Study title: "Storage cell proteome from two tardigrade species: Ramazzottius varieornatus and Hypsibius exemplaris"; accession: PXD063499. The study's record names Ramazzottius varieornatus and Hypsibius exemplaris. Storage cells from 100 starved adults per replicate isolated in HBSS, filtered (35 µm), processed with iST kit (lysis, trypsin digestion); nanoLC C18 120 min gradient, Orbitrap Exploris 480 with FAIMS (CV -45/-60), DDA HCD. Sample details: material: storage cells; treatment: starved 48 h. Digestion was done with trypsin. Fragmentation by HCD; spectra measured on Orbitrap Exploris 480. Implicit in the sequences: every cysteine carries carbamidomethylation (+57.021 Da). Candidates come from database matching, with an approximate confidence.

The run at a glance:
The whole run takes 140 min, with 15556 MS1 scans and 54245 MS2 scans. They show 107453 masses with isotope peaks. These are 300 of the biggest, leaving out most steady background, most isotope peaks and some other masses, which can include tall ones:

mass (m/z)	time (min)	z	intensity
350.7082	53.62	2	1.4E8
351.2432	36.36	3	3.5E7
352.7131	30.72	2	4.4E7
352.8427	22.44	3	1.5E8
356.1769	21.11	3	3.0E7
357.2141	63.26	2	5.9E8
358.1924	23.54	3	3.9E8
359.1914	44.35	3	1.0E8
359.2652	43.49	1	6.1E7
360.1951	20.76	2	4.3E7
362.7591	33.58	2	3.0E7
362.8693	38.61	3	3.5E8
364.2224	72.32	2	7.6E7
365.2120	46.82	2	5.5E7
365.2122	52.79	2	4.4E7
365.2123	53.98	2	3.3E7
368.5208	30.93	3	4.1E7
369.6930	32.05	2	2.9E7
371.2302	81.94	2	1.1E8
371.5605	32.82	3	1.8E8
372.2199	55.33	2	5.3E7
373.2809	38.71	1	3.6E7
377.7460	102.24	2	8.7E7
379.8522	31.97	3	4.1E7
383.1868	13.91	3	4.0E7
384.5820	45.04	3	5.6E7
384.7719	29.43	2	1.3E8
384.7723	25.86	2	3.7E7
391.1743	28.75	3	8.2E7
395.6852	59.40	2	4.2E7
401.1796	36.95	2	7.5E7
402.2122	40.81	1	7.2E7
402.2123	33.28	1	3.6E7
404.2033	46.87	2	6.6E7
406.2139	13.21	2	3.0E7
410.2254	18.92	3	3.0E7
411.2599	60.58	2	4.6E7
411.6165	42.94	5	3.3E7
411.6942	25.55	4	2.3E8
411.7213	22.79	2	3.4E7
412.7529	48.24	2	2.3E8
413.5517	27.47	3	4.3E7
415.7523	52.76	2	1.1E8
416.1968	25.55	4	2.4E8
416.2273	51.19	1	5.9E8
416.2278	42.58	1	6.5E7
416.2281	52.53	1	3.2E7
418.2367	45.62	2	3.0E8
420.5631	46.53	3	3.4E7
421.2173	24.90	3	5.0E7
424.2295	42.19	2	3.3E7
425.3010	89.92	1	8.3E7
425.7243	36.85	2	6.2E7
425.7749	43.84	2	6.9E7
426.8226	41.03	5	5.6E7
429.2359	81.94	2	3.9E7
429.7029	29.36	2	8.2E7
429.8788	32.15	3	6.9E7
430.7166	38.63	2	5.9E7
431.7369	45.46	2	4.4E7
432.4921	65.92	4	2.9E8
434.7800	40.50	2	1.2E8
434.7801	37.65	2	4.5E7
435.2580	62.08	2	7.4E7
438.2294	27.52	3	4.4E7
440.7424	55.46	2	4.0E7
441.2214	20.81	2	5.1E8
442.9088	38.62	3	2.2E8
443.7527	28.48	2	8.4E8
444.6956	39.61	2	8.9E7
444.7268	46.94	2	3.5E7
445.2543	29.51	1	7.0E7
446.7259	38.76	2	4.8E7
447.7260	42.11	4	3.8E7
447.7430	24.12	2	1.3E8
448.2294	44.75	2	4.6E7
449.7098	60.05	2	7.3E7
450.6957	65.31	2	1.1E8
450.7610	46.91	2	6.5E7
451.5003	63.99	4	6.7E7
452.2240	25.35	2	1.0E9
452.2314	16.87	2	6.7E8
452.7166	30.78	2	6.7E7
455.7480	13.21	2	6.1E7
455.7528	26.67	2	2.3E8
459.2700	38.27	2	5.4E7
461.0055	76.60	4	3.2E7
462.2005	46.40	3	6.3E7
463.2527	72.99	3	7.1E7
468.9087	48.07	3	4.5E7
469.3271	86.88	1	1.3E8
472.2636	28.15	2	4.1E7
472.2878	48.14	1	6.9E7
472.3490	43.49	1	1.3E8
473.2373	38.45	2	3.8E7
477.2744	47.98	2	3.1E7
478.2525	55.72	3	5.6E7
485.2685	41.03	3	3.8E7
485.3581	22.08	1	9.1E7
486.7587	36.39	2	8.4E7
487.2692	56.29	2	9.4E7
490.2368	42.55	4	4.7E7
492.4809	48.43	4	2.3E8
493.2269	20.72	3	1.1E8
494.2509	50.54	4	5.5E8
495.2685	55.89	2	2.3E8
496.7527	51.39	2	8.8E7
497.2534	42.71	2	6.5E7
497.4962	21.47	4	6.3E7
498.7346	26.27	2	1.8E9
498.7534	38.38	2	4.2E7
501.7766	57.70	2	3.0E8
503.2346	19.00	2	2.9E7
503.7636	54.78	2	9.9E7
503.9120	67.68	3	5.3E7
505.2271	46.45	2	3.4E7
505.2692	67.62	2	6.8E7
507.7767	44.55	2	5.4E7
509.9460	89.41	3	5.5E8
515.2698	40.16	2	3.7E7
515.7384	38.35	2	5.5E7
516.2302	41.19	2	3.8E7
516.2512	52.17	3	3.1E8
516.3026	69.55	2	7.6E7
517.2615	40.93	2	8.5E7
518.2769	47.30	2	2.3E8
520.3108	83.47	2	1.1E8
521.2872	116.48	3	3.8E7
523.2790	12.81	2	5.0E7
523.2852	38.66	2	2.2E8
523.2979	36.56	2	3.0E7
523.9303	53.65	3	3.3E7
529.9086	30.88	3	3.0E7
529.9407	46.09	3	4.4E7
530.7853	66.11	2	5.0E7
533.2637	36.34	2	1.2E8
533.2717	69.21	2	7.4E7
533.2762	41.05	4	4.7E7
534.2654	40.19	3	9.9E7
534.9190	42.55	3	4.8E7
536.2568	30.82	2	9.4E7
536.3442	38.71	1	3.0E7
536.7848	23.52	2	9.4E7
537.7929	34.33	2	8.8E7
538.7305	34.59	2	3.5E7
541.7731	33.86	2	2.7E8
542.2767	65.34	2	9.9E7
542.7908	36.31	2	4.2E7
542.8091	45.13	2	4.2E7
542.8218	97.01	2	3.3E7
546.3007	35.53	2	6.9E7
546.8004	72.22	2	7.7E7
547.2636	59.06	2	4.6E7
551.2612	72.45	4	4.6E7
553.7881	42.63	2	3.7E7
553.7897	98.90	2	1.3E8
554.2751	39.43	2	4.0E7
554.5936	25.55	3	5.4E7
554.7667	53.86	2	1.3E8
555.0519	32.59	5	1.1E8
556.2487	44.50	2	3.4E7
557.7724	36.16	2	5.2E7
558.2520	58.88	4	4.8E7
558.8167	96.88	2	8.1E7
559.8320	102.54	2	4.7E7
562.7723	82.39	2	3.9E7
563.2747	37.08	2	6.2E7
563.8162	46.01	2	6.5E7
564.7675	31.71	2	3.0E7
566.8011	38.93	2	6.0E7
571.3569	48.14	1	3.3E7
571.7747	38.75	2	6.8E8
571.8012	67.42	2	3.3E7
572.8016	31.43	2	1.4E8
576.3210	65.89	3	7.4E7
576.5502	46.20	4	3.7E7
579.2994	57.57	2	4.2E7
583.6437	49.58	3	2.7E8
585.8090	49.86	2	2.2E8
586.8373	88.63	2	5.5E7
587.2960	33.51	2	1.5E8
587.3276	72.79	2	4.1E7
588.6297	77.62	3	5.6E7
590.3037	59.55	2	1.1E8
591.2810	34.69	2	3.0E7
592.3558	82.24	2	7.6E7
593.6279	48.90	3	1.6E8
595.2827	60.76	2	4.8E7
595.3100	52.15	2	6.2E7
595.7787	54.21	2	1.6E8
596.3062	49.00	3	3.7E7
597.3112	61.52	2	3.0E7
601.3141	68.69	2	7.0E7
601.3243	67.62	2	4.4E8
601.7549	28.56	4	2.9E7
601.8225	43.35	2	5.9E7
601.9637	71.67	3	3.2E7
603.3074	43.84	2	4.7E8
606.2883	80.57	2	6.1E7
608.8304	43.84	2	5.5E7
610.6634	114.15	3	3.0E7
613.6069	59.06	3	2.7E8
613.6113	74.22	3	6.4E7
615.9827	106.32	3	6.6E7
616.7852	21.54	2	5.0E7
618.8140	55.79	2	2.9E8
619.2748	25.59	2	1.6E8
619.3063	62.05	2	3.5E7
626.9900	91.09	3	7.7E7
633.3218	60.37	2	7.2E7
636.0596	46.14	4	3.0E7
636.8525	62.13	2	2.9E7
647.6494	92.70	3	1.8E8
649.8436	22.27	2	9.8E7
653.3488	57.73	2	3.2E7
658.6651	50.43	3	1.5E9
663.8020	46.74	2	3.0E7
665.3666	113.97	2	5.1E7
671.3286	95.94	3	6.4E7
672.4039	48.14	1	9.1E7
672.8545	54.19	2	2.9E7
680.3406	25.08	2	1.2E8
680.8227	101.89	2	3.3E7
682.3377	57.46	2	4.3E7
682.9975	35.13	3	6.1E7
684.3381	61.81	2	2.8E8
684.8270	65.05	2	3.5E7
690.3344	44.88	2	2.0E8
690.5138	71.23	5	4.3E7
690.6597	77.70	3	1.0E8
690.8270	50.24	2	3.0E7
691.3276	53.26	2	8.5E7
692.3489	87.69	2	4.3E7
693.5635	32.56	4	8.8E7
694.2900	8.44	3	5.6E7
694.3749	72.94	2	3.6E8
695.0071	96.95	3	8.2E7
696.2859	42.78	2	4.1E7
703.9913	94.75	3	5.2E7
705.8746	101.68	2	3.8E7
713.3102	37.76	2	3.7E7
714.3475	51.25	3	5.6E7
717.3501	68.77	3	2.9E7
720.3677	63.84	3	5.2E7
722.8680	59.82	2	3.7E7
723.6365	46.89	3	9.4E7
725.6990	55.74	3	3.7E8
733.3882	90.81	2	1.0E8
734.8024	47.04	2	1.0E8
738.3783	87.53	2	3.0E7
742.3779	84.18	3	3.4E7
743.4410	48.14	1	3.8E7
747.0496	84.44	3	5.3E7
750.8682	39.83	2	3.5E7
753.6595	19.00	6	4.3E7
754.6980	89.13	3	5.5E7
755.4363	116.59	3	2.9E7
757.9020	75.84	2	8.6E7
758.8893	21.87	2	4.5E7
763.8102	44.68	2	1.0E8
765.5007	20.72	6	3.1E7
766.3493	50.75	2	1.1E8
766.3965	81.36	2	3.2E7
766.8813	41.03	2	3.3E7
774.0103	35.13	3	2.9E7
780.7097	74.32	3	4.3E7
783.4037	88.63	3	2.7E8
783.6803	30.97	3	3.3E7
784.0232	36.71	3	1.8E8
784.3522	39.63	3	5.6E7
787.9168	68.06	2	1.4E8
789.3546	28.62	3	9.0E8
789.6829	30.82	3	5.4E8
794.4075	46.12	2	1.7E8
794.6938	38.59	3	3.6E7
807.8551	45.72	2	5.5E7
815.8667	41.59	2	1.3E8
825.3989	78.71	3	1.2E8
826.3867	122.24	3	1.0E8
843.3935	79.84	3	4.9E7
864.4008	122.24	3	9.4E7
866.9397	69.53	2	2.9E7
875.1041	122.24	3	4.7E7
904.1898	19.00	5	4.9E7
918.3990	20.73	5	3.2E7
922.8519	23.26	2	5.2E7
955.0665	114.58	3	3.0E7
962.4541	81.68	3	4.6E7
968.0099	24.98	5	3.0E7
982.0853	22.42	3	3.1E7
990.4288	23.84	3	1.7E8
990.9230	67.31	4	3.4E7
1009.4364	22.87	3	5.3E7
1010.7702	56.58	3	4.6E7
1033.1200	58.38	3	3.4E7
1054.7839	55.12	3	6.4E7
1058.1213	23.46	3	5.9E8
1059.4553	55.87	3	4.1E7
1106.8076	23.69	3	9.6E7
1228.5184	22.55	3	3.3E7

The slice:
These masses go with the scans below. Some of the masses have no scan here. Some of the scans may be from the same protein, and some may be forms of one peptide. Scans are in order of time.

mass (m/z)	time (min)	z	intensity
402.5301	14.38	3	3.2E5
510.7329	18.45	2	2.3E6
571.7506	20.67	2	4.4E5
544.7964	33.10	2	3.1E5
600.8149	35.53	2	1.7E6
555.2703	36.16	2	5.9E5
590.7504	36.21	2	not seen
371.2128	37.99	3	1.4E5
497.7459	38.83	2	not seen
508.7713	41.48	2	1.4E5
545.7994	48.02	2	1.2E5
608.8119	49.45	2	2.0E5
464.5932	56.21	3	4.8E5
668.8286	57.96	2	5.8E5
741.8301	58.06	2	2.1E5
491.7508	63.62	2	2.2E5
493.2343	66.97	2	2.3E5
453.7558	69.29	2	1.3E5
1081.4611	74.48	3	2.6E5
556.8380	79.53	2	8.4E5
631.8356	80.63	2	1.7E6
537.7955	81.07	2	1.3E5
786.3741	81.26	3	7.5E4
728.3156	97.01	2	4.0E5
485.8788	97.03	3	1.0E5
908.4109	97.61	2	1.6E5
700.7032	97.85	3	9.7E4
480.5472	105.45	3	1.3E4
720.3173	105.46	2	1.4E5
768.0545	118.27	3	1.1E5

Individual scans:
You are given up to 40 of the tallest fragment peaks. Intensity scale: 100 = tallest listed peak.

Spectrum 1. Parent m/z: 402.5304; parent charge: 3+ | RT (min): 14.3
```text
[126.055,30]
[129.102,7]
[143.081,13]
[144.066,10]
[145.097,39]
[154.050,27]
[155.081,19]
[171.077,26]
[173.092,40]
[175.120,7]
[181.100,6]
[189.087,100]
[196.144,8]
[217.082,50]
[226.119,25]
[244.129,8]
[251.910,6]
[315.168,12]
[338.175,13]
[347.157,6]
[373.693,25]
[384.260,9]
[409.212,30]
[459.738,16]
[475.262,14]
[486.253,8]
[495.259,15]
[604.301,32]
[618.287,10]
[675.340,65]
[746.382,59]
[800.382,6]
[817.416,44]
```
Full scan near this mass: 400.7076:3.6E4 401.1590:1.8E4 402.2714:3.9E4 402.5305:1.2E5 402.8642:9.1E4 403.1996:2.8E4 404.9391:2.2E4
Candidate sequences:
#1 SEATAAAEDRGK (0.99)
Peak labels:
- y1-H2O, 129.102
- internal AA, 143.081
- internal AT-CO, 145.097
- internal AT-H2O, 155.081
- internal AT, 173.092
- a2, 189.087
- b2, 217.082
- internal ATA-H2O, 226.119
- internal ATA, 244.129
- internal ATAA, 315.168
- y6^2+, 338.175
- y7^2+, 373.693
- y8^2+, 409.212
- y9^2+, 459.738
- y4, 475.262
- y10-H2O^2+, 486.253
- y10^2+, 495.259
- y5, 604.301
- y6, 675.340
- y7, 746.382
- y8-NH3, 800.382
- y8, 817.416

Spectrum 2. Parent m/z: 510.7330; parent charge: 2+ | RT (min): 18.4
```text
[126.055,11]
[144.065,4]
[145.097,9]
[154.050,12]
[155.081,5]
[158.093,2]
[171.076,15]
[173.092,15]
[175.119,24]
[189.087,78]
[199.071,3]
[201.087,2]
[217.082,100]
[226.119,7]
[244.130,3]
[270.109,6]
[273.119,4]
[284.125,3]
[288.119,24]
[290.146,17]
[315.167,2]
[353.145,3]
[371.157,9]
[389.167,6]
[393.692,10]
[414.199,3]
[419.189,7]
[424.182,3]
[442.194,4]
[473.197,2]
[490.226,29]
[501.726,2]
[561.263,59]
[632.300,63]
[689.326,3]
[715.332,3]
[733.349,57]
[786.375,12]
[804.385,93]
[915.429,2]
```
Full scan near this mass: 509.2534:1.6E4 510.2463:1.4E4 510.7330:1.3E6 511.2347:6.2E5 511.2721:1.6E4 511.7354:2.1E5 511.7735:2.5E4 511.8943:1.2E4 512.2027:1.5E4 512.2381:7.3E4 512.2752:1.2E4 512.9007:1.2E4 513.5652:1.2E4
Compared with scan 1, this peptide measures about 185.12 Da lighter. The peaks in common include scan 1's b2. Moved by the same mass: that scan's y4 to 290.146 (y2 here), y5 to 419.189 (y3 here), y6 to 490.226 (y4 here), y7 to 561.263 (y5 here), y8 to 632.300 (y6 here).
Candidate sequences:
#1 SEATAAAEDR (0.99)
Peak labels:
- internal AT-CO, 145.097
- internal AT-H2O, 155.081
- y1-NH3, 158.093
- internal AT, 173.092
- y1, 175.119
- a2, 189.087
- b2-H2O, 199.071
- internal EA, 201.087
- b2, 217.082
- internal ATA-H2O, 226.119
- internal ATA, 244.130
- b3-H2O, 270.109
- y2-NH3, 273.119
- b3, 288.119
- y2, 290.146
- internal ATAA, 315.167
- b4-H2O, 371.157
- b4, 389.167
- y8-H2O^2+, 393.692
- y3, 419.189
- b5-H2O, 442.194
- y4-NH3, 473.197
- y4, 490.226
- prec-H2O^2+, 501.726
- y5, 561.263
- y6, 632.300
- y7-H2O, 715.332
- y7, 733.349
- y8-H2O, 786.375
- y8, 804.385

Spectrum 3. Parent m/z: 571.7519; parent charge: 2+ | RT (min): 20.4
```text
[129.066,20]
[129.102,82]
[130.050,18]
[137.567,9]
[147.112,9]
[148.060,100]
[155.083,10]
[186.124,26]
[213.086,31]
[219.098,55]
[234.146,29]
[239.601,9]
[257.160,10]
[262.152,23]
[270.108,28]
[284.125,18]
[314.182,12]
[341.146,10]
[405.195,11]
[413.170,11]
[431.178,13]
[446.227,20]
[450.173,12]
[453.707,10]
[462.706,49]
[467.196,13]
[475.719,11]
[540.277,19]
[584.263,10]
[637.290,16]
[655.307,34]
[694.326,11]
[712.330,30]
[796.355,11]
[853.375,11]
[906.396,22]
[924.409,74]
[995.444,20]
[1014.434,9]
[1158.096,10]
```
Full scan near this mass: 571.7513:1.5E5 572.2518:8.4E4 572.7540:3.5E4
Candidate sequences:
#1 AGKGPEDGPDAE (0.99)
Peak labels:
- b2, 129.066
- y1-H2O, 130.050
- y1, 148.060
- internal GP, 155.083
- internal GK, 186.124
- internal PD, 213.086
- y2, 219.098
- b3, 257.160
- internal DGP, 270.108
- internal GPE, 284.125
- b4, 314.182
- internal GPDA, 341.146
- b9^2+, 405.195
- y4-H2O, 413.170
- y4, 431.178
- b10-H2O^2+, 453.707
- b10^2+, 462.706
- b6, 540.277
- b7-H2O, 637.290
- b7, 655.307
- b8-H2O, 694.326
- b8, 712.330
- b10-H2O, 906.396
- b10, 924.409
- b11, 995.444
- y10, 1014.434

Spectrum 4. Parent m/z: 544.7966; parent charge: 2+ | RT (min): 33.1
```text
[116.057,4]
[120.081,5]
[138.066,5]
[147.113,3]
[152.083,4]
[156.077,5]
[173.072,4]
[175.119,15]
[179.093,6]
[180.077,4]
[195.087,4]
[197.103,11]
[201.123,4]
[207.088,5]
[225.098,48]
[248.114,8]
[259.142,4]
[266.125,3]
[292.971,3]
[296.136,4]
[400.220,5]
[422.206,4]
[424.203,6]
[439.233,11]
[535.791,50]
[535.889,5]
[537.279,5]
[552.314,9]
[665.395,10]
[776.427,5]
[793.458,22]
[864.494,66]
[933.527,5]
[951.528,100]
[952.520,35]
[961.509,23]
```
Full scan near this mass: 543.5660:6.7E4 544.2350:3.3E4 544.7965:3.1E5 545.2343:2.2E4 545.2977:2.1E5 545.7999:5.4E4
Candidate sequences:
#1 HSAQLIYTR (0.99)
Peak labels:
- y1, 175.119
- a2, 197.103
- b2-H2O, 207.088
- b2, 225.098
- y2-NH3, 259.142
- b3, 296.136
- internal SAQL, 400.220
- y3-NH3, 422.206
- y3, 439.233
- prec-H2O^2+, 535.791
- b5, 537.279
- y4, 552.314
- y5, 665.395
- y6-NH3, 776.427
- y6, 793.458
- y7, 864.494
- y8, 951.528

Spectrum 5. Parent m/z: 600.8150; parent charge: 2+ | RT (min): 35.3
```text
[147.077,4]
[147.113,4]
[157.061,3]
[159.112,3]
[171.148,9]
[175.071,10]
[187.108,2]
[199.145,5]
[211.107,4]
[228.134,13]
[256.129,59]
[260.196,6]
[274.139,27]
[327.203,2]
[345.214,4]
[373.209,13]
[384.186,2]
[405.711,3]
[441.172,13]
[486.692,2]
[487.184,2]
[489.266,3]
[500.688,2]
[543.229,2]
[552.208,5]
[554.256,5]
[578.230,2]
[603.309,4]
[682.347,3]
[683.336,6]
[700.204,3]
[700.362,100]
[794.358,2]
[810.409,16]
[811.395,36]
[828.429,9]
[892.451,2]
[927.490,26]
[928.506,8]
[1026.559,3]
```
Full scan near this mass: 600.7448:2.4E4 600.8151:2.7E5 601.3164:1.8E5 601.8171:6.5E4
Candidate sequences:
#1 SSVVQPNNDLK (0.99)
Peak labels:
- a2, 147.077
- y1, 147.113
- b2-H2O, 157.061
- internal SV-CO, 159.112
- internal VV-CO, 171.148
- b2, 175.071
- internal SV, 187.108
- internal VV, 199.145
- internal VQ, 228.134
- b3-H2O, 256.129
- y2, 260.196
- b3, 274.139
- internal VVQ, 327.203
- a4, 345.214
- b4, 373.209
- y7-H2O^2+, 405.711
- internal PNND, 441.172
- y4, 489.266
- internal PNNDL, 554.256
- y5, 603.309
- y6-H2O, 682.347
- y6-NH3, 683.336
- y6, 700.362
- y7-H2O, 810.409
- y7-NH3, 811.395
- y8, 927.490
- y9, 1026.559

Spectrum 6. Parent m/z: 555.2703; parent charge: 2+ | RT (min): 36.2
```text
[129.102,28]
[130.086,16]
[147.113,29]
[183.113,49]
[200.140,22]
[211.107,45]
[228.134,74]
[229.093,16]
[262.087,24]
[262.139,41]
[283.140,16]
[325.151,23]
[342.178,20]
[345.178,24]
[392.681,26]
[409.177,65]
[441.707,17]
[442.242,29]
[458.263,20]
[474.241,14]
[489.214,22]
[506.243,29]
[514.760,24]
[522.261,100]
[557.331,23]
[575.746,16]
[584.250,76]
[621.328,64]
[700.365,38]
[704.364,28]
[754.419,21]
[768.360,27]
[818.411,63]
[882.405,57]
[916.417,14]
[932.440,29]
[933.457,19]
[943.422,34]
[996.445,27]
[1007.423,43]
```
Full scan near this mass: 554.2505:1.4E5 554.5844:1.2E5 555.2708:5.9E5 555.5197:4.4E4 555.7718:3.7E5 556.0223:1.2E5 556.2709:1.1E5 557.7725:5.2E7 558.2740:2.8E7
Candidate sequences:
#1 LNNM(ox)VLM(ox)DK (0.99)
Peak labels:
- y1-H2O, 129.102
- y1-NH3, 130.086
- y1, 147.113
- a2, 200.140
- b2-NH3, 211.107
- b2, 228.134
- internal NN, 229.093
- internal NM(ox), 262.087
- y2, 262.139
- b3-NH3, 325.151
- b3, 342.178
- y3-CH4SO, 345.178
- y3, 409.177
- y7^2+, 441.707
- y4-CH4SO, 458.263
- internal NM(ox)VL, 474.241
- b4, 489.214
- y4, 522.261
- y5-CH4SO, 557.331
- y5, 621.328
- y6-CH4SO, 704.364
- y6, 768.360
- y7-CH4SO, 818.411
- y7, 882.405
- y8, 996.445

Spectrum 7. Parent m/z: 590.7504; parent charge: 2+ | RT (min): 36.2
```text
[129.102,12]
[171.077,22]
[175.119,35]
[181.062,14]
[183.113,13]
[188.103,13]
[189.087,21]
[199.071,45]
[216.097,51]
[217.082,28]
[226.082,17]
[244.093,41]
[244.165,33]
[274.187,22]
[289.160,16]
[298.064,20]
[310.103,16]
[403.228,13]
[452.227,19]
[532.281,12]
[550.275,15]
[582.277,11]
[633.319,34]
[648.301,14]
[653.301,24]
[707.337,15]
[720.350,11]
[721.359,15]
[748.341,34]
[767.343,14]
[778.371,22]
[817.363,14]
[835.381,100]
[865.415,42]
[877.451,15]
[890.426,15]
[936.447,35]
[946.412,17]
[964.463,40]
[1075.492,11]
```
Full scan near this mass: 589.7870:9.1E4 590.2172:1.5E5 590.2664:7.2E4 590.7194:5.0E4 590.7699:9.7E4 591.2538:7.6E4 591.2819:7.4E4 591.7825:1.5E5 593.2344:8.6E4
Candidate sequences:
#1 (ac)-SSESDTEEVR (0.98)
Peak labels:
- y1, 175.119
- a2, 189.087
- b2-H2O, 199.071
- b2, 217.082
- y2, 274.187
- y3, 403.228
- y5, 633.319
- y6, 748.341
- y7-H2O, 817.363
- y7, 835.381
- y8-H2O, 946.412

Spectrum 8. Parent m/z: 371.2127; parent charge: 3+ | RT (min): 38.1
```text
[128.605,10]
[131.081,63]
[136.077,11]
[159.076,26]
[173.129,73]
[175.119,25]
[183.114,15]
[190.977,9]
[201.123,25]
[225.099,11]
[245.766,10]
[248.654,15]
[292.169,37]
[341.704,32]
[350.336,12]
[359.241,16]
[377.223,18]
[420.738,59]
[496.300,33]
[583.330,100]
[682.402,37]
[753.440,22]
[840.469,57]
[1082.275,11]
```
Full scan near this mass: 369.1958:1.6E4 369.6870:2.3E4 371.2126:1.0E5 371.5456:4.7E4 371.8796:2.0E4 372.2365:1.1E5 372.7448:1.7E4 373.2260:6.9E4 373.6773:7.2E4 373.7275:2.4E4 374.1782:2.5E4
Candidate sequences:
#1 ASISAVSHIAR (0.99)
Peak labels:
- a2, 131.081
- b2, 159.076
- internal SI-CO, 173.129
- y1, 175.119
- internal SI-H2O, 183.114
- internal SI, 201.123
- internal SH, 225.099
- y4^2+, 248.654
- y5^2+, 292.169
- y6^2+, 341.704
- y3, 359.241
- y7^2+, 377.223
- y8^2+, 420.738
- y4, 496.300
- y5, 583.330
- y6, 682.402
- y7, 753.440
- y8, 840.469

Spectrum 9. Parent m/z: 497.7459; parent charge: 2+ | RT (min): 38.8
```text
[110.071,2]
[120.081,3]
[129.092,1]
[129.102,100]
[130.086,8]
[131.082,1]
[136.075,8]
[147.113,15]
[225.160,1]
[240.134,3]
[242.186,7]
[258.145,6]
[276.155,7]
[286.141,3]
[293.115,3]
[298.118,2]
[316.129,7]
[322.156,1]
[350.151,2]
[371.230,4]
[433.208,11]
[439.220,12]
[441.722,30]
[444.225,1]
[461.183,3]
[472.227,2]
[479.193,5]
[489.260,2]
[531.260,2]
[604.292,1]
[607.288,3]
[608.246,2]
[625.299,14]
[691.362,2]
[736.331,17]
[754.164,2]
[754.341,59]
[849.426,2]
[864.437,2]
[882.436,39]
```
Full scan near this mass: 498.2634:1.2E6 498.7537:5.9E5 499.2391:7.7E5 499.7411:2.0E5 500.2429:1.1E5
Candidate sequences: not identified

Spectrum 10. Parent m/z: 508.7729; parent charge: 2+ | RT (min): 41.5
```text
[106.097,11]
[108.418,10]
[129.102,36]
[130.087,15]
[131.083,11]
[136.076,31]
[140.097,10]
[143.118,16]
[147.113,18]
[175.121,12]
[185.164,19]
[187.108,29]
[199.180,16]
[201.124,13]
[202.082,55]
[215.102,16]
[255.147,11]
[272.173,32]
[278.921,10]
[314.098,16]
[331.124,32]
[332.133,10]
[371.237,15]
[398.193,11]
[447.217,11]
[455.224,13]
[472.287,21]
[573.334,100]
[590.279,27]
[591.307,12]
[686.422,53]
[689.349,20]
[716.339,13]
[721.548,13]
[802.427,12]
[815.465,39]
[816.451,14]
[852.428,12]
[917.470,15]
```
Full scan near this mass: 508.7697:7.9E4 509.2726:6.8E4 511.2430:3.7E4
Candidate sequences:
#1 SNELTTVPR (0.99)
Peak labels:
- y1, 175.121
- internal TV, 201.124
- b2, 202.082
- y2-NH3, 255.147
- y2, 272.173
- b3-NH3, 314.098
- b3, 331.124
- y3, 371.237
- y4, 472.287
- y5, 573.334
- y6, 686.422
- y7, 815.465

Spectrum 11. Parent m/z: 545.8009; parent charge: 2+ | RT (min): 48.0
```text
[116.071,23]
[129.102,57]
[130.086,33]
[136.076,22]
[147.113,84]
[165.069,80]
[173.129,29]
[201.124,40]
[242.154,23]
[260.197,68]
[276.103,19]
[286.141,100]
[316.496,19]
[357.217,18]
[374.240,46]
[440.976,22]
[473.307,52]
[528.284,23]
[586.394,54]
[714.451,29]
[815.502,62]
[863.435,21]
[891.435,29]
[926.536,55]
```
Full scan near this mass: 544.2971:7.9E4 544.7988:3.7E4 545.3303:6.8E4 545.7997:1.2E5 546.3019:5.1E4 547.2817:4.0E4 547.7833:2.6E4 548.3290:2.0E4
Candidate sequences:
#1 M(ox)QTQLVNLK (0.99)
Peak labels:
- y1-H2O, 129.102
- y1-NH3, 130.086
- y1, 147.113
- y2, 260.197
- b2, 276.103
- y3-NH3, 357.217
- y3, 374.240
- y4, 473.307
- y5, 586.394
- y6, 714.451
- y7, 815.502
- y8-NH3, 926.536

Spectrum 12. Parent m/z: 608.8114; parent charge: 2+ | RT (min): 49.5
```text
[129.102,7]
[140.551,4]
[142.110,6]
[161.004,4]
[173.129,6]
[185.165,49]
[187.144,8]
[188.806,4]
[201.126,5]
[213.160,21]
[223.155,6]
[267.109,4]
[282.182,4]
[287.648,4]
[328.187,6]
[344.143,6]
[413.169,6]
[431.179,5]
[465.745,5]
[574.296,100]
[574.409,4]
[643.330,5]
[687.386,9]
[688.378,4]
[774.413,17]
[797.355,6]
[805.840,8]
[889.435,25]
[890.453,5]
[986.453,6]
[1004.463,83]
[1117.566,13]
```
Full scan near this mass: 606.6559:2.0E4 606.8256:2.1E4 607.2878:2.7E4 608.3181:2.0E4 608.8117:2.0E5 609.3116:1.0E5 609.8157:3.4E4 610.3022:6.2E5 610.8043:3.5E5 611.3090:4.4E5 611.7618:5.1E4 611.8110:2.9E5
Candidate sequences:
#1 VLDDSLPAGSSR (0.99)
Peak labels:
- a2, 185.165
- b2, 213.160
- internal LPA, 282.182
- y6^2+, 287.648
- b3, 328.187
- internal LDD, 344.143
- internal LDDS, 431.179
- y6, 574.296
- b6, 643.330
- y7, 687.386
- y8, 774.413
- y9, 889.435
- y10-H2O, 986.453
- y10, 1004.463

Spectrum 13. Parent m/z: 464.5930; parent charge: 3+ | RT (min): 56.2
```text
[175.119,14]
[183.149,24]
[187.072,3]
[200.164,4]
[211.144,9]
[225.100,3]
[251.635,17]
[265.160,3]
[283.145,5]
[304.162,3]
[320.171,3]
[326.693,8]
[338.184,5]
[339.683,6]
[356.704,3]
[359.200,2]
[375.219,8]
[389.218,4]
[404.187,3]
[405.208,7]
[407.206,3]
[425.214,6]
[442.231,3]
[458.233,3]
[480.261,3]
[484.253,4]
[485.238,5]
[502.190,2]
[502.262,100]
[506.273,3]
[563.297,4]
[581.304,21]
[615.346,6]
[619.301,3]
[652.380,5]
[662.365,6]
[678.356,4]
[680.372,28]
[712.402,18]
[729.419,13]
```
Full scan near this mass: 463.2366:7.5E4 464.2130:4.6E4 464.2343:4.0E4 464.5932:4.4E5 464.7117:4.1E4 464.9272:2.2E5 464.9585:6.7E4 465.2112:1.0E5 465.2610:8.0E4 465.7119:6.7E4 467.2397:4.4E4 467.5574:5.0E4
Candidate sequences:
#1 SLHSVGVPLPTER (0.99)
Peak labels:
- y1, 175.119
- internal PL-CO, 183.149
- internal PL, 211.144
- internal HS, 225.100
- y4^2+, 251.635
- y2, 304.162
- b3-H2O, 320.171
- b3, 338.184
- y6^2+, 356.704
- b8^2+, 389.218
- y3, 405.208
- b4-H2O, 407.206
- b4, 425.214
- y4-H2O, 484.253
- y4-NH3, 485.238
- y4, 502.262
- b5-H2O, 506.273
- b6-H2O, 563.297
- b6, 581.304
- y5, 615.346
- a7, 652.380
- b7-H2O, 662.365
- b7, 680.372
- y6, 712.402

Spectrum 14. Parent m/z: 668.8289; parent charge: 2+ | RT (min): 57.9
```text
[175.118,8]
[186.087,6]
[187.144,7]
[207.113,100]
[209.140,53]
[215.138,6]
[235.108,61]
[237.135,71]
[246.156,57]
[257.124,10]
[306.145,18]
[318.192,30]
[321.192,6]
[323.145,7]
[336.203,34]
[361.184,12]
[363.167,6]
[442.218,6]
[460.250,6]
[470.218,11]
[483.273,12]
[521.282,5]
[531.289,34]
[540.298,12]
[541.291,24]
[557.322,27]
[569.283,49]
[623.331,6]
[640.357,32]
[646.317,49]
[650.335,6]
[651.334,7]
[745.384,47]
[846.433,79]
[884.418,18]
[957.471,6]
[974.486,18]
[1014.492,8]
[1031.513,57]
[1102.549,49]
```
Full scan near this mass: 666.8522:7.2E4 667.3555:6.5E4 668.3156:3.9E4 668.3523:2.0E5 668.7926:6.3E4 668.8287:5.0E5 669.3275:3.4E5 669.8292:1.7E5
Candidate sequences:
#1 SFAGQTVDAVDAR (0.99)
Peak labels:
- y1, 175.118
- internal GQ, 186.087
- a2, 207.113
- b2, 235.108
- y2, 246.156
- internal AGQ, 257.124
- b3, 306.145
- y3, 361.184
- b4, 363.167
- y4, 460.250
- y5, 531.289
- y6, 646.317
- y7, 745.384
- y8, 846.433
- y9-NH3, 957.471
- y9, 974.486
- y10-NH3, 1014.492
- y10, 1031.513
- y11, 1102.549

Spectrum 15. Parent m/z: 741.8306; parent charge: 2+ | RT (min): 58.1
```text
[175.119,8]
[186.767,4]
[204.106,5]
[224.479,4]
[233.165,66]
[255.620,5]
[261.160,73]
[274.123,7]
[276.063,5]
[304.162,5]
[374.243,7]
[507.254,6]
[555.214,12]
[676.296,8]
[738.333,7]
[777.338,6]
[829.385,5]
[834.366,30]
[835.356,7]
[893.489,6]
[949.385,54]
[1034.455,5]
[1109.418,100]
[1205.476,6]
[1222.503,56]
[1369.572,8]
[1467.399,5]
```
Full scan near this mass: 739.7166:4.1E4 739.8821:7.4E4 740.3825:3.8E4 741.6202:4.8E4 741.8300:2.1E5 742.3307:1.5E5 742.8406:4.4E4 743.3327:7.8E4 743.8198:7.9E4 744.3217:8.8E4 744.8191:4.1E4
Candidate sequences:
#1 IFICDGTNEEER (0.99)
Peak labels:
- y1, 175.119
- a2, 233.165
- b2, 261.160
- internal IC, 274.123
- internal CD, 276.063
- y2, 304.162
- b3, 374.243
- y9^2+, 555.214
- y5, 676.296
- y6, 777.338
- y7, 834.366
- y8, 949.385
- y9, 1109.418
- y10-NH3, 1205.476
- y10, 1222.503
- y11, 1369.572

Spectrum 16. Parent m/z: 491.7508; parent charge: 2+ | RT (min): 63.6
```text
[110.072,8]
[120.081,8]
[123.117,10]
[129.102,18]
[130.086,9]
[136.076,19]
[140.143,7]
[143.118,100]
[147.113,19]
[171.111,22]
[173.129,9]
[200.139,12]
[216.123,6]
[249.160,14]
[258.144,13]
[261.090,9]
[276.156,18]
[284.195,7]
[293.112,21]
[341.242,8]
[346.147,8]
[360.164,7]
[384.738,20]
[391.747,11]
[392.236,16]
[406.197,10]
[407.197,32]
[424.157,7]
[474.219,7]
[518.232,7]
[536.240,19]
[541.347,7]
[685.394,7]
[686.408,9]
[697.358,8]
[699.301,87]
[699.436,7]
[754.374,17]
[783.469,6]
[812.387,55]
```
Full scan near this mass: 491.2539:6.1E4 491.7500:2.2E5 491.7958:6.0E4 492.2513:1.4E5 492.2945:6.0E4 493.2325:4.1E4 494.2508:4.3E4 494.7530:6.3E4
Candidate sequences:
#1 GLIYEMEK (0.98)
Peak labels:
- y1-H2O, 129.102
- y1-NH3, 130.086
- imm(Y), 136.076
- a2, 143.118
- y1, 147.113
- b2, 171.111
- y2-H2O, 258.144
- internal EM, 261.090
- y2, 276.156
- b3, 284.195
- internal YE, 293.112
- internal IYE, 406.197
- y3, 407.197
- internal YEM, 424.157
- y4-H2O, 518.232
- y4, 536.240
- y5, 699.301
- y6, 812.387

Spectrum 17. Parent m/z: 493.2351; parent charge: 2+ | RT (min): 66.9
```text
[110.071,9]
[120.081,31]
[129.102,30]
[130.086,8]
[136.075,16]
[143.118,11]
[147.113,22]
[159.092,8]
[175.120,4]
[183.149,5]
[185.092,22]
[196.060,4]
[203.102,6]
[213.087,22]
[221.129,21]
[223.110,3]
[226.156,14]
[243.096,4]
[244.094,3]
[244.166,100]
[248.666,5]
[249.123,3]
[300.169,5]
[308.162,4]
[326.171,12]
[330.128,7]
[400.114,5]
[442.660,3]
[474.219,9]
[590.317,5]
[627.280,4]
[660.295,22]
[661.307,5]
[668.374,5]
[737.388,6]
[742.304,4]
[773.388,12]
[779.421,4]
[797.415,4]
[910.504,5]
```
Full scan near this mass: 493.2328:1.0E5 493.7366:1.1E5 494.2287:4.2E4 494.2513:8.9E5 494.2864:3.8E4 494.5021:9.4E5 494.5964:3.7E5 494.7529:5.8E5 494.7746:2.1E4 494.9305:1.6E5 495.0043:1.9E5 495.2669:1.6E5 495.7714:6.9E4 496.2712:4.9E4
Candidate sequences:
#1 DPLWDDPK (0.99)
Peak labels:
- y1-H2O, 129.102
- y1-NH3, 130.086
- y1, 147.113
- imm(W), 159.092
- a2, 185.092
- b2, 213.087
- y2-H2O, 226.156
- y2, 244.166
- internal LW, 300.169
- b3-H2O, 308.162
- b3, 326.171
- y4, 474.219
- b5, 627.280
- y5, 660.295
- b6, 742.304
- y6, 773.388

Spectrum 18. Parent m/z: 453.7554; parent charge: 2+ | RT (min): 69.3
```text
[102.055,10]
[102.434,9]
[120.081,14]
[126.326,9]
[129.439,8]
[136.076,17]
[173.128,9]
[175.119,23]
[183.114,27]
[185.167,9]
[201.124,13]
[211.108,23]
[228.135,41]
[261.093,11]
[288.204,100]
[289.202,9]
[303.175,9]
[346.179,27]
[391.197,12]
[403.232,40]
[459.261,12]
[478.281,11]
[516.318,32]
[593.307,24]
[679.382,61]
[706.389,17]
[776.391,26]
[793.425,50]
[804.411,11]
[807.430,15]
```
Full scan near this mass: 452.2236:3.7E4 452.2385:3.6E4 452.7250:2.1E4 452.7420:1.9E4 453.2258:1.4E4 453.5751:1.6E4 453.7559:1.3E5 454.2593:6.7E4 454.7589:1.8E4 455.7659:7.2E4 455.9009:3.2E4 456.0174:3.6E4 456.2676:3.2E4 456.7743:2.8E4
Candidate sequences:
#1 LNYIDLR (0.50)
#2 VQYIDLR (0.45)
More than one peptide fits the precursor and some of the fragments.
Peak labels under the best match:
- imm(Y), 136.076
- y1, 175.119
- b2-NH3, 211.108
- b2, 228.135
- y2, 288.204
- b3, 391.197
- y3, 403.232
- y4, 516.318
- y5, 679.382
- y6-NH3, 776.391
- y6, 793.425

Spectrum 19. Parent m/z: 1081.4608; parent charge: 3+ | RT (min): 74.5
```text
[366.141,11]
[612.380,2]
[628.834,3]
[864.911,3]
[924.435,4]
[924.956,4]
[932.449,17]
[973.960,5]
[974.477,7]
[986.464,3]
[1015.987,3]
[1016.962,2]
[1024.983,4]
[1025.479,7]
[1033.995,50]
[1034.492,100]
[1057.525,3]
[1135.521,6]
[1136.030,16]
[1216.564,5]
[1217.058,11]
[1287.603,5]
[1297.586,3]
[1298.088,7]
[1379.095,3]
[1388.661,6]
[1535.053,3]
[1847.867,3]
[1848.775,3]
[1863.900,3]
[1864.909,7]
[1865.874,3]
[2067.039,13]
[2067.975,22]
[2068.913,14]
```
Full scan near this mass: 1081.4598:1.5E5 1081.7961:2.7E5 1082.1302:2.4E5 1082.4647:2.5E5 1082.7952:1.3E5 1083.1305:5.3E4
Candidate sequences: unidentified

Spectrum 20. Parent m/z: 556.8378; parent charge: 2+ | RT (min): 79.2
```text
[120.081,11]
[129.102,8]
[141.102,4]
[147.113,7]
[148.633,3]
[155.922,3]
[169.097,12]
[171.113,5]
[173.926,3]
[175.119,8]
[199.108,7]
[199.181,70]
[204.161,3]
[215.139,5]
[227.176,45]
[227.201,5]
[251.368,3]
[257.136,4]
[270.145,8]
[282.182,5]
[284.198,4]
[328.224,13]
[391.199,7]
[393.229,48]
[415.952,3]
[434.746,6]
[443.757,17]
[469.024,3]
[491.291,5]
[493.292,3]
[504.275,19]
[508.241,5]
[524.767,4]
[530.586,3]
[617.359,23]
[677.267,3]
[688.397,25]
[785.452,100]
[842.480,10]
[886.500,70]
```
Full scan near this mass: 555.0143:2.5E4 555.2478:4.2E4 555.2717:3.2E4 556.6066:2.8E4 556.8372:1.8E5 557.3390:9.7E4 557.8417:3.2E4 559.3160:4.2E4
Candidate sequences:
#1 LITPAILSER (0.99)
Peak labels:
- internal PA-CO, 141.102
- internal PA, 169.097
- internal TP-CO, 171.113
- y1, 175.119
- internal TP, 199.108
- a2, 199.181
- internal IT, 215.139
- b2, 227.176
- internal TPA, 270.145
- internal PAI, 282.182
- b3, 328.224
- y3, 391.199
- y7^2+, 393.229
- y8-H2O^2+, 434.746
- y8^2+, 443.757
- y9-H2O^2+, 491.291
- y4, 504.275
- y5, 617.359
- y6, 688.397
- y7, 785.452
- y8, 886.500

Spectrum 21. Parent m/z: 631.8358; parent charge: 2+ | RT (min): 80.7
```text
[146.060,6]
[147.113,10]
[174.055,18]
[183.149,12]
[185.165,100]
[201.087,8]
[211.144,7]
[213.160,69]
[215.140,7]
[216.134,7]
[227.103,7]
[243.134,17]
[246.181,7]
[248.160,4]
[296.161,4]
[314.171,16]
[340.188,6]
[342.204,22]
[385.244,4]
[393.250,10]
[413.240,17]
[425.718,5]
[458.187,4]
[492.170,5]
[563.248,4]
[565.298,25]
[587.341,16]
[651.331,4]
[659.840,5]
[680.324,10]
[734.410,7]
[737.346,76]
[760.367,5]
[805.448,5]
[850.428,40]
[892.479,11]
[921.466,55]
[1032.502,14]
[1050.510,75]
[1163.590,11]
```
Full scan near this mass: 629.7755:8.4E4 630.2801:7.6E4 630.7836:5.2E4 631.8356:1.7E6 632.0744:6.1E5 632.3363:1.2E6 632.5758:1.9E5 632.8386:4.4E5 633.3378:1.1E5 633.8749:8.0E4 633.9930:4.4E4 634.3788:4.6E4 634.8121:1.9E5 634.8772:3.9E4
Candidate sequences:
#1 VLEALGDGDFVK (0.99)
Peak labels:
- y1, 147.113
- a2, 185.165
- internal EA, 201.087
- b2, 213.160
- internal LE-CO, 215.140
- internal LE, 243.134
- y2, 246.181
- internal LEA-H2O, 296.161
- internal LEA, 314.171
- b3, 342.204
- a4, 385.244
- y3, 393.250
- b4, 413.240
- y8^2+, 425.718
- y5, 565.298
- y6, 680.324
- y7, 737.346
- y8, 850.428
- y9, 921.466
- y10-H2O, 1032.502
- y10, 1050.510
- y11, 1163.590

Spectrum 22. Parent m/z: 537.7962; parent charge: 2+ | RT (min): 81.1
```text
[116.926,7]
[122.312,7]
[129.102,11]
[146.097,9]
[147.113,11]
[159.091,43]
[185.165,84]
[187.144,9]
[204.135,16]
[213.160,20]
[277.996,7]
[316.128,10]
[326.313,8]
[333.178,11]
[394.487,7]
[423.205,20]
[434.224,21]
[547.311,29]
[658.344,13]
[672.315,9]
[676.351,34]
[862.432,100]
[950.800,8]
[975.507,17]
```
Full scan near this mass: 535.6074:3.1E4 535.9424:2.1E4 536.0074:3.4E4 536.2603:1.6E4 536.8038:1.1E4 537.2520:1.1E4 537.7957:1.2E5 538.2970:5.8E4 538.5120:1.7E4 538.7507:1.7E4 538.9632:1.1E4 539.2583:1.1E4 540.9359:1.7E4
Candidate sequences:
#1 VLWELTEGK (0.99)
Peak labels:
- y1-H2O, 129.102
- y1, 147.113
- imm(W), 159.091
- a2, 185.165
- y2, 204.135
- b2, 213.160
- internal WE, 316.128
- y3, 333.178
- y7-NH3^2+, 423.205
- y4, 434.224
- y5, 547.311
- y6-H2O, 658.344
- y6, 676.351
- y7, 862.432
- y8, 975.507

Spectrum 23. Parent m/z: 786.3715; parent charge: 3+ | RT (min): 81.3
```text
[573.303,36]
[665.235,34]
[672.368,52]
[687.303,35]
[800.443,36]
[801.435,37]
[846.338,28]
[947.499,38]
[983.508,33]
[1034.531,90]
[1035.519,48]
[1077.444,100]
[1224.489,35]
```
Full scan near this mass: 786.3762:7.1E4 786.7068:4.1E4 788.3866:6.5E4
Candidate sequences:
#1 DRPSSGSSSTDFVSFQVVDSPR (0.90)
Peak labels:
- y5, 573.303
- y6, 672.368
- b7, 687.303
- y8, 947.499
- y9, 1034.531
- b11, 1077.444
- b12, 1224.489

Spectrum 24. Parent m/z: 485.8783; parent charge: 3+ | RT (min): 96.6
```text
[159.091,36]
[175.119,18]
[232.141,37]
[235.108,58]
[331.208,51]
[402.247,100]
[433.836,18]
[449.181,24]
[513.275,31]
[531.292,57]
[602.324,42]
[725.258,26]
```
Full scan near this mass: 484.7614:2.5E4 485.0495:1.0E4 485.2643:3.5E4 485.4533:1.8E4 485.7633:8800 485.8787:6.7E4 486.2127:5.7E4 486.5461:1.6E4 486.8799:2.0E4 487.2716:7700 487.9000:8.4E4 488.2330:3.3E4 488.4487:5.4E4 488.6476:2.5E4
Candidate sequences:
#1 DFWM(ox)EEAEAVGR (0.99)
Peak labels:
- imm(W), 159.091
- y1, 175.119
- y2, 232.141
- a2, 235.108
- y3, 331.208
- y4, 402.247
- b3, 449.181
- y5-H2O, 513.275
- y5, 531.292
- y6, 602.324
- b5, 725.258

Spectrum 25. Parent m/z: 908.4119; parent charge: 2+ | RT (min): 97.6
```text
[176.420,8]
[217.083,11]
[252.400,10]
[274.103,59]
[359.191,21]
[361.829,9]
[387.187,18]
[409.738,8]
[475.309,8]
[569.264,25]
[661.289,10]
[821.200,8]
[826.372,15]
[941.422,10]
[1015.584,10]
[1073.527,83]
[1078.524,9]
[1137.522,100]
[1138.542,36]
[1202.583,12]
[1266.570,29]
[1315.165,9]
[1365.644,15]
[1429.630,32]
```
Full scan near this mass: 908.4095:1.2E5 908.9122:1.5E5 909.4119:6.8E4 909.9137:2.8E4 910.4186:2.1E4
Candidate sequences:
#1 TDGLYEPVDM(ox)DELFR (0.99)
Peak labels:
- b2, 217.083
- b3, 274.103
- a4, 359.191
- b4, 387.187
- y9^2+, 569.264
- b6-H2O, 661.289
- y6, 826.372
- y9-CH4SO, 1073.527
- y9, 1137.522
- y10, 1266.570
- y11, 1429.630

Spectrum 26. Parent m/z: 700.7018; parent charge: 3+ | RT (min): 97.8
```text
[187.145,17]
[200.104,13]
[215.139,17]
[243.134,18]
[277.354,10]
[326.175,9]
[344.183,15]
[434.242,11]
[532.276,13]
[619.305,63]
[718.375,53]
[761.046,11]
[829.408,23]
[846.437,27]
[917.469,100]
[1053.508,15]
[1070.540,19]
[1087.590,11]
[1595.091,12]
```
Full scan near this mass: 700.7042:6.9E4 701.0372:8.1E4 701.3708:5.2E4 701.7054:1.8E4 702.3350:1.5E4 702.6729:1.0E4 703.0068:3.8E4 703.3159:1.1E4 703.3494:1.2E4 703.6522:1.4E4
Candidate sequences:
#1 LETLQLSNNGIAQVSDELR (0.99)
Peak labels:
- internal AQ, 200.104
- a2, 215.139
- b2, 243.134
- b3-H2O, 326.175
- b3, 344.183
- y4, 532.276
- y5, 619.305
- y6, 718.375
- y7-NH3, 829.408
- y7, 846.437
- y8, 917.469
- b10-NH3, 1053.508
- b10, 1070.540
- y10, 1087.590

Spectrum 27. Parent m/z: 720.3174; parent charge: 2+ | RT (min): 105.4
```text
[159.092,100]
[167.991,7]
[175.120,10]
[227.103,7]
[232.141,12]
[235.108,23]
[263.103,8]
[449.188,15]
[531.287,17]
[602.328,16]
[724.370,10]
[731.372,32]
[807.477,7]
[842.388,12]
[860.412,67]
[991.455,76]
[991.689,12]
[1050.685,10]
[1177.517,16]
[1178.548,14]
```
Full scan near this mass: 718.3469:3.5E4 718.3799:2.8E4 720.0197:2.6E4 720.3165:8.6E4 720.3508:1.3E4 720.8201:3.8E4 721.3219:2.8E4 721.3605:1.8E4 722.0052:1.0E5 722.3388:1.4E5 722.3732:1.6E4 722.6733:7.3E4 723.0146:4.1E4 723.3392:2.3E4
Relative to scan 24, the neutral mass is about 15.99 Da lighter. Shared peaks include scan 24's b3, y1, y2, y5 and y6.
Candidate sequences:
#1 DFWMEEAEAVGR (0.99)
Peak labels:
- imm(W), 159.092
- y1, 175.120
- y2, 232.141
- a2, 235.108
- b2, 263.103
- b3, 449.188
- y5, 531.287
- y6, 602.328
- y7, 731.372
- y8, 860.412
- y9, 991.455

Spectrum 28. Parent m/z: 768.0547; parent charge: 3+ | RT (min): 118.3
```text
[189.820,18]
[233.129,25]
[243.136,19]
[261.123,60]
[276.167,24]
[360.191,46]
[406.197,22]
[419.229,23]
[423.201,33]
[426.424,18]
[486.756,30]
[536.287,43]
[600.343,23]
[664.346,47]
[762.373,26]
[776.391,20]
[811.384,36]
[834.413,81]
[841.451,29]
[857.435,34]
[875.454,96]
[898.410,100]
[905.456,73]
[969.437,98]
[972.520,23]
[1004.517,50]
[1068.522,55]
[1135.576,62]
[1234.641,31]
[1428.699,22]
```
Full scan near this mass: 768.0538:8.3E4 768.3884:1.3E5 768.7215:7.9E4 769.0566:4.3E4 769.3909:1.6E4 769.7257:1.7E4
Candidate sequences:
#1 FGIELTDVPYVVASM(ox)QIM(ox)TR (0.99)
Peak labels:
- internal PY-CO, 233.129
- internal IE, 243.136
- internal PY, 261.123
- y2, 276.167
- internal VPY, 360.191
- y6^2+, 406.197
- y3, 423.201
- y4, 536.287
- y5, 664.346
- prec-NH3^3+, 762.373
- b7, 776.391
- y6, 811.384
- y7-CH4SO, 834.413
- b8-H2O, 857.435
- b8, 875.454
- y7, 898.410
- y8-CH4SO, 905.456
- y8, 969.437
- b9, 972.520
- y9-CH4SO, 1004.517
- y9, 1068.522
- b10, 1135.576
- b11, 1234.641

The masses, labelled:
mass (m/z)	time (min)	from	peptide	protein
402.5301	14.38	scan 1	SEATAAAEDRGK	Phosphoenolpyruvate carboxykinase [GTP] (A0A1D1VCM3)
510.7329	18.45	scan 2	SEATAAAEDR	Phosphoenolpyruvate carboxykinase [GTP] (A0A1D1VCM3)
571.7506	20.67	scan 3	AGKGPEDGPDAE	40S ribosomal protein S25 (A0A1D1UJI4)
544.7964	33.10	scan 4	HSAQLIYTR	40S ribosomal protein S25 (A0A1D1UJI4)
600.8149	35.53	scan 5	SSVVQPNNDLK	Phosphoenolpyruvate carboxykinase [GTP] (A0A1D1VCM3)
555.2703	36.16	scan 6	LNNM(ox)VLM(ox)DK	40S ribosomal protein S25 (A0A1D1UJI4)
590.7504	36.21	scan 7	(ac)-SSESDTEEVR	Phosphoenolpyruvate carboxykinase [GTP] (A0A1D1VCM3)
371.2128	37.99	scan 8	ASISAVSHIAR	Phosphoenolpyruvate carboxykinase [GTP] (A0A1D1VCM3)
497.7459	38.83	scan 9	unknown	-
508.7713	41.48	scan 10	SNELTTVPR	C-type lectin domain-containing protein (A0A1D1UEV0)
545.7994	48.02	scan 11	M(ox)QTQLVNLK	a variant or close relative of Phosphoenolpyruvate carboxykinase [GTP] (A0A1D1VCM3)
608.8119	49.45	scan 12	VLDDSLPAGSSR	Charged multivesicular body protein 3 (A0A1D1UR63)
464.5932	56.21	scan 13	SLHSVGVPLPTER	Phosphoenolpyruvate carboxykinase [GTP] (A0A1D1VCM3)
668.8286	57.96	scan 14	SFAGQTVDAVDAR	C-type lectin domain-containing protein (A0A1D1UEV0)
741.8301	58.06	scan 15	IFICDGTNEEER	Phosphoenolpyruvate carboxykinase [GTP] (A0A1D1VCM3)
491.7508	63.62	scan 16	GLIYEMEK	Phosphoenolpyruvate carboxykinase [GTP] (A0A1D1VCM3)
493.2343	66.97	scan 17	DPLWDDPK	Phosphoenolpyruvate carboxykinase [GTP] (A0A1D1VCM3)
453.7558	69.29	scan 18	LNYIDLR (uncertain)	C-type lectin domain-containing protein (A0A1D1UEV0), if the peptide is right
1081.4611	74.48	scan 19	unknown	-
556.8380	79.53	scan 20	LITPAILSER	40S ribosomal protein S25 (A0A1D1UJI4)
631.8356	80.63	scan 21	VLEALGDGDFVK	Phosphoenolpyruvate carboxykinase [GTP] (A0A1D1VCM3)
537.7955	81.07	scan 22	VLWELTEGK	Charged multivesicular body protein 3 (A0A1D1UR63)
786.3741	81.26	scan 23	DRPSSGSSSTDFVSFQVVDSPR	C-type lectin domain-containing protein (A0A1D1UEV0)
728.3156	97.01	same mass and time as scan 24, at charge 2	DFWM(ox)EEAEAVGR	Phosphoenolpyruvate carboxykinase [GTP] (A0A1D1VCM3)
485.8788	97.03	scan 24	DFWM(ox)EEAEAVGR	Phosphoenolpyruvate carboxykinase [GTP] (A0A1D1VCM3)
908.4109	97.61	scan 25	TDGLYEPVDM(ox)DELFR	Phosphoenolpyruvate carboxykinase [GTP] (A0A1D1VCM3)
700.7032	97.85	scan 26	LETLQLSNNGIAQVSDELR	C-type lectin domain-containing protein (A0A1D1UEV0)
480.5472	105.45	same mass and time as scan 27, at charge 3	DFWMEEAEAVGR	Phosphoenolpyruvate carboxykinase [GTP] (A0A1D1VCM3)
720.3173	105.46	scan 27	DFWMEEAEAVGR	Phosphoenolpyruvate carboxykinase [GTP] (A0A1D1VCM3)
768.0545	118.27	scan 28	FGIELTDVPYVVASM(ox)QIM(ox)TR	Phosphoenolpyruvate carboxykinase [GTP] (A0A1D1VCM3)

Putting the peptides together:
- Scans 1, 2, 5, 7, 8, 11, 13, 15, 16, 17, 21, 24, 25, 27 and 28: 14 peptides of Phosphoenolpyruvate carboxykinase [GTP] (RvY_07719-1, A0A1D1VCM3) or of its close relatives.
- Scans 3, 4, 6 and 20: 4 peptides of 40S ribosomal protein S25 (RvY_01330-1, A0A1D1UJI4). These scans cover residues 42-50, 65-74 and 101-121 of its 121 residues.
- Scans 10, 14, 23 and 26: 4 peptides of C-type lectin domain-containing protein (RvY_00774-1, A0A1D1UEV0). These scans cover residues 145-163, 223-231, 324-336 and 365-386 of its 599 residues. Scan 18 may belong here too.
- Scans 12 and 22: 2 peptides of Charged multivesicular body protein 3 (RvY_04299-1, A0A1D1UR63). These scans cover residues 166-174 and 181-192 of its 233 residues.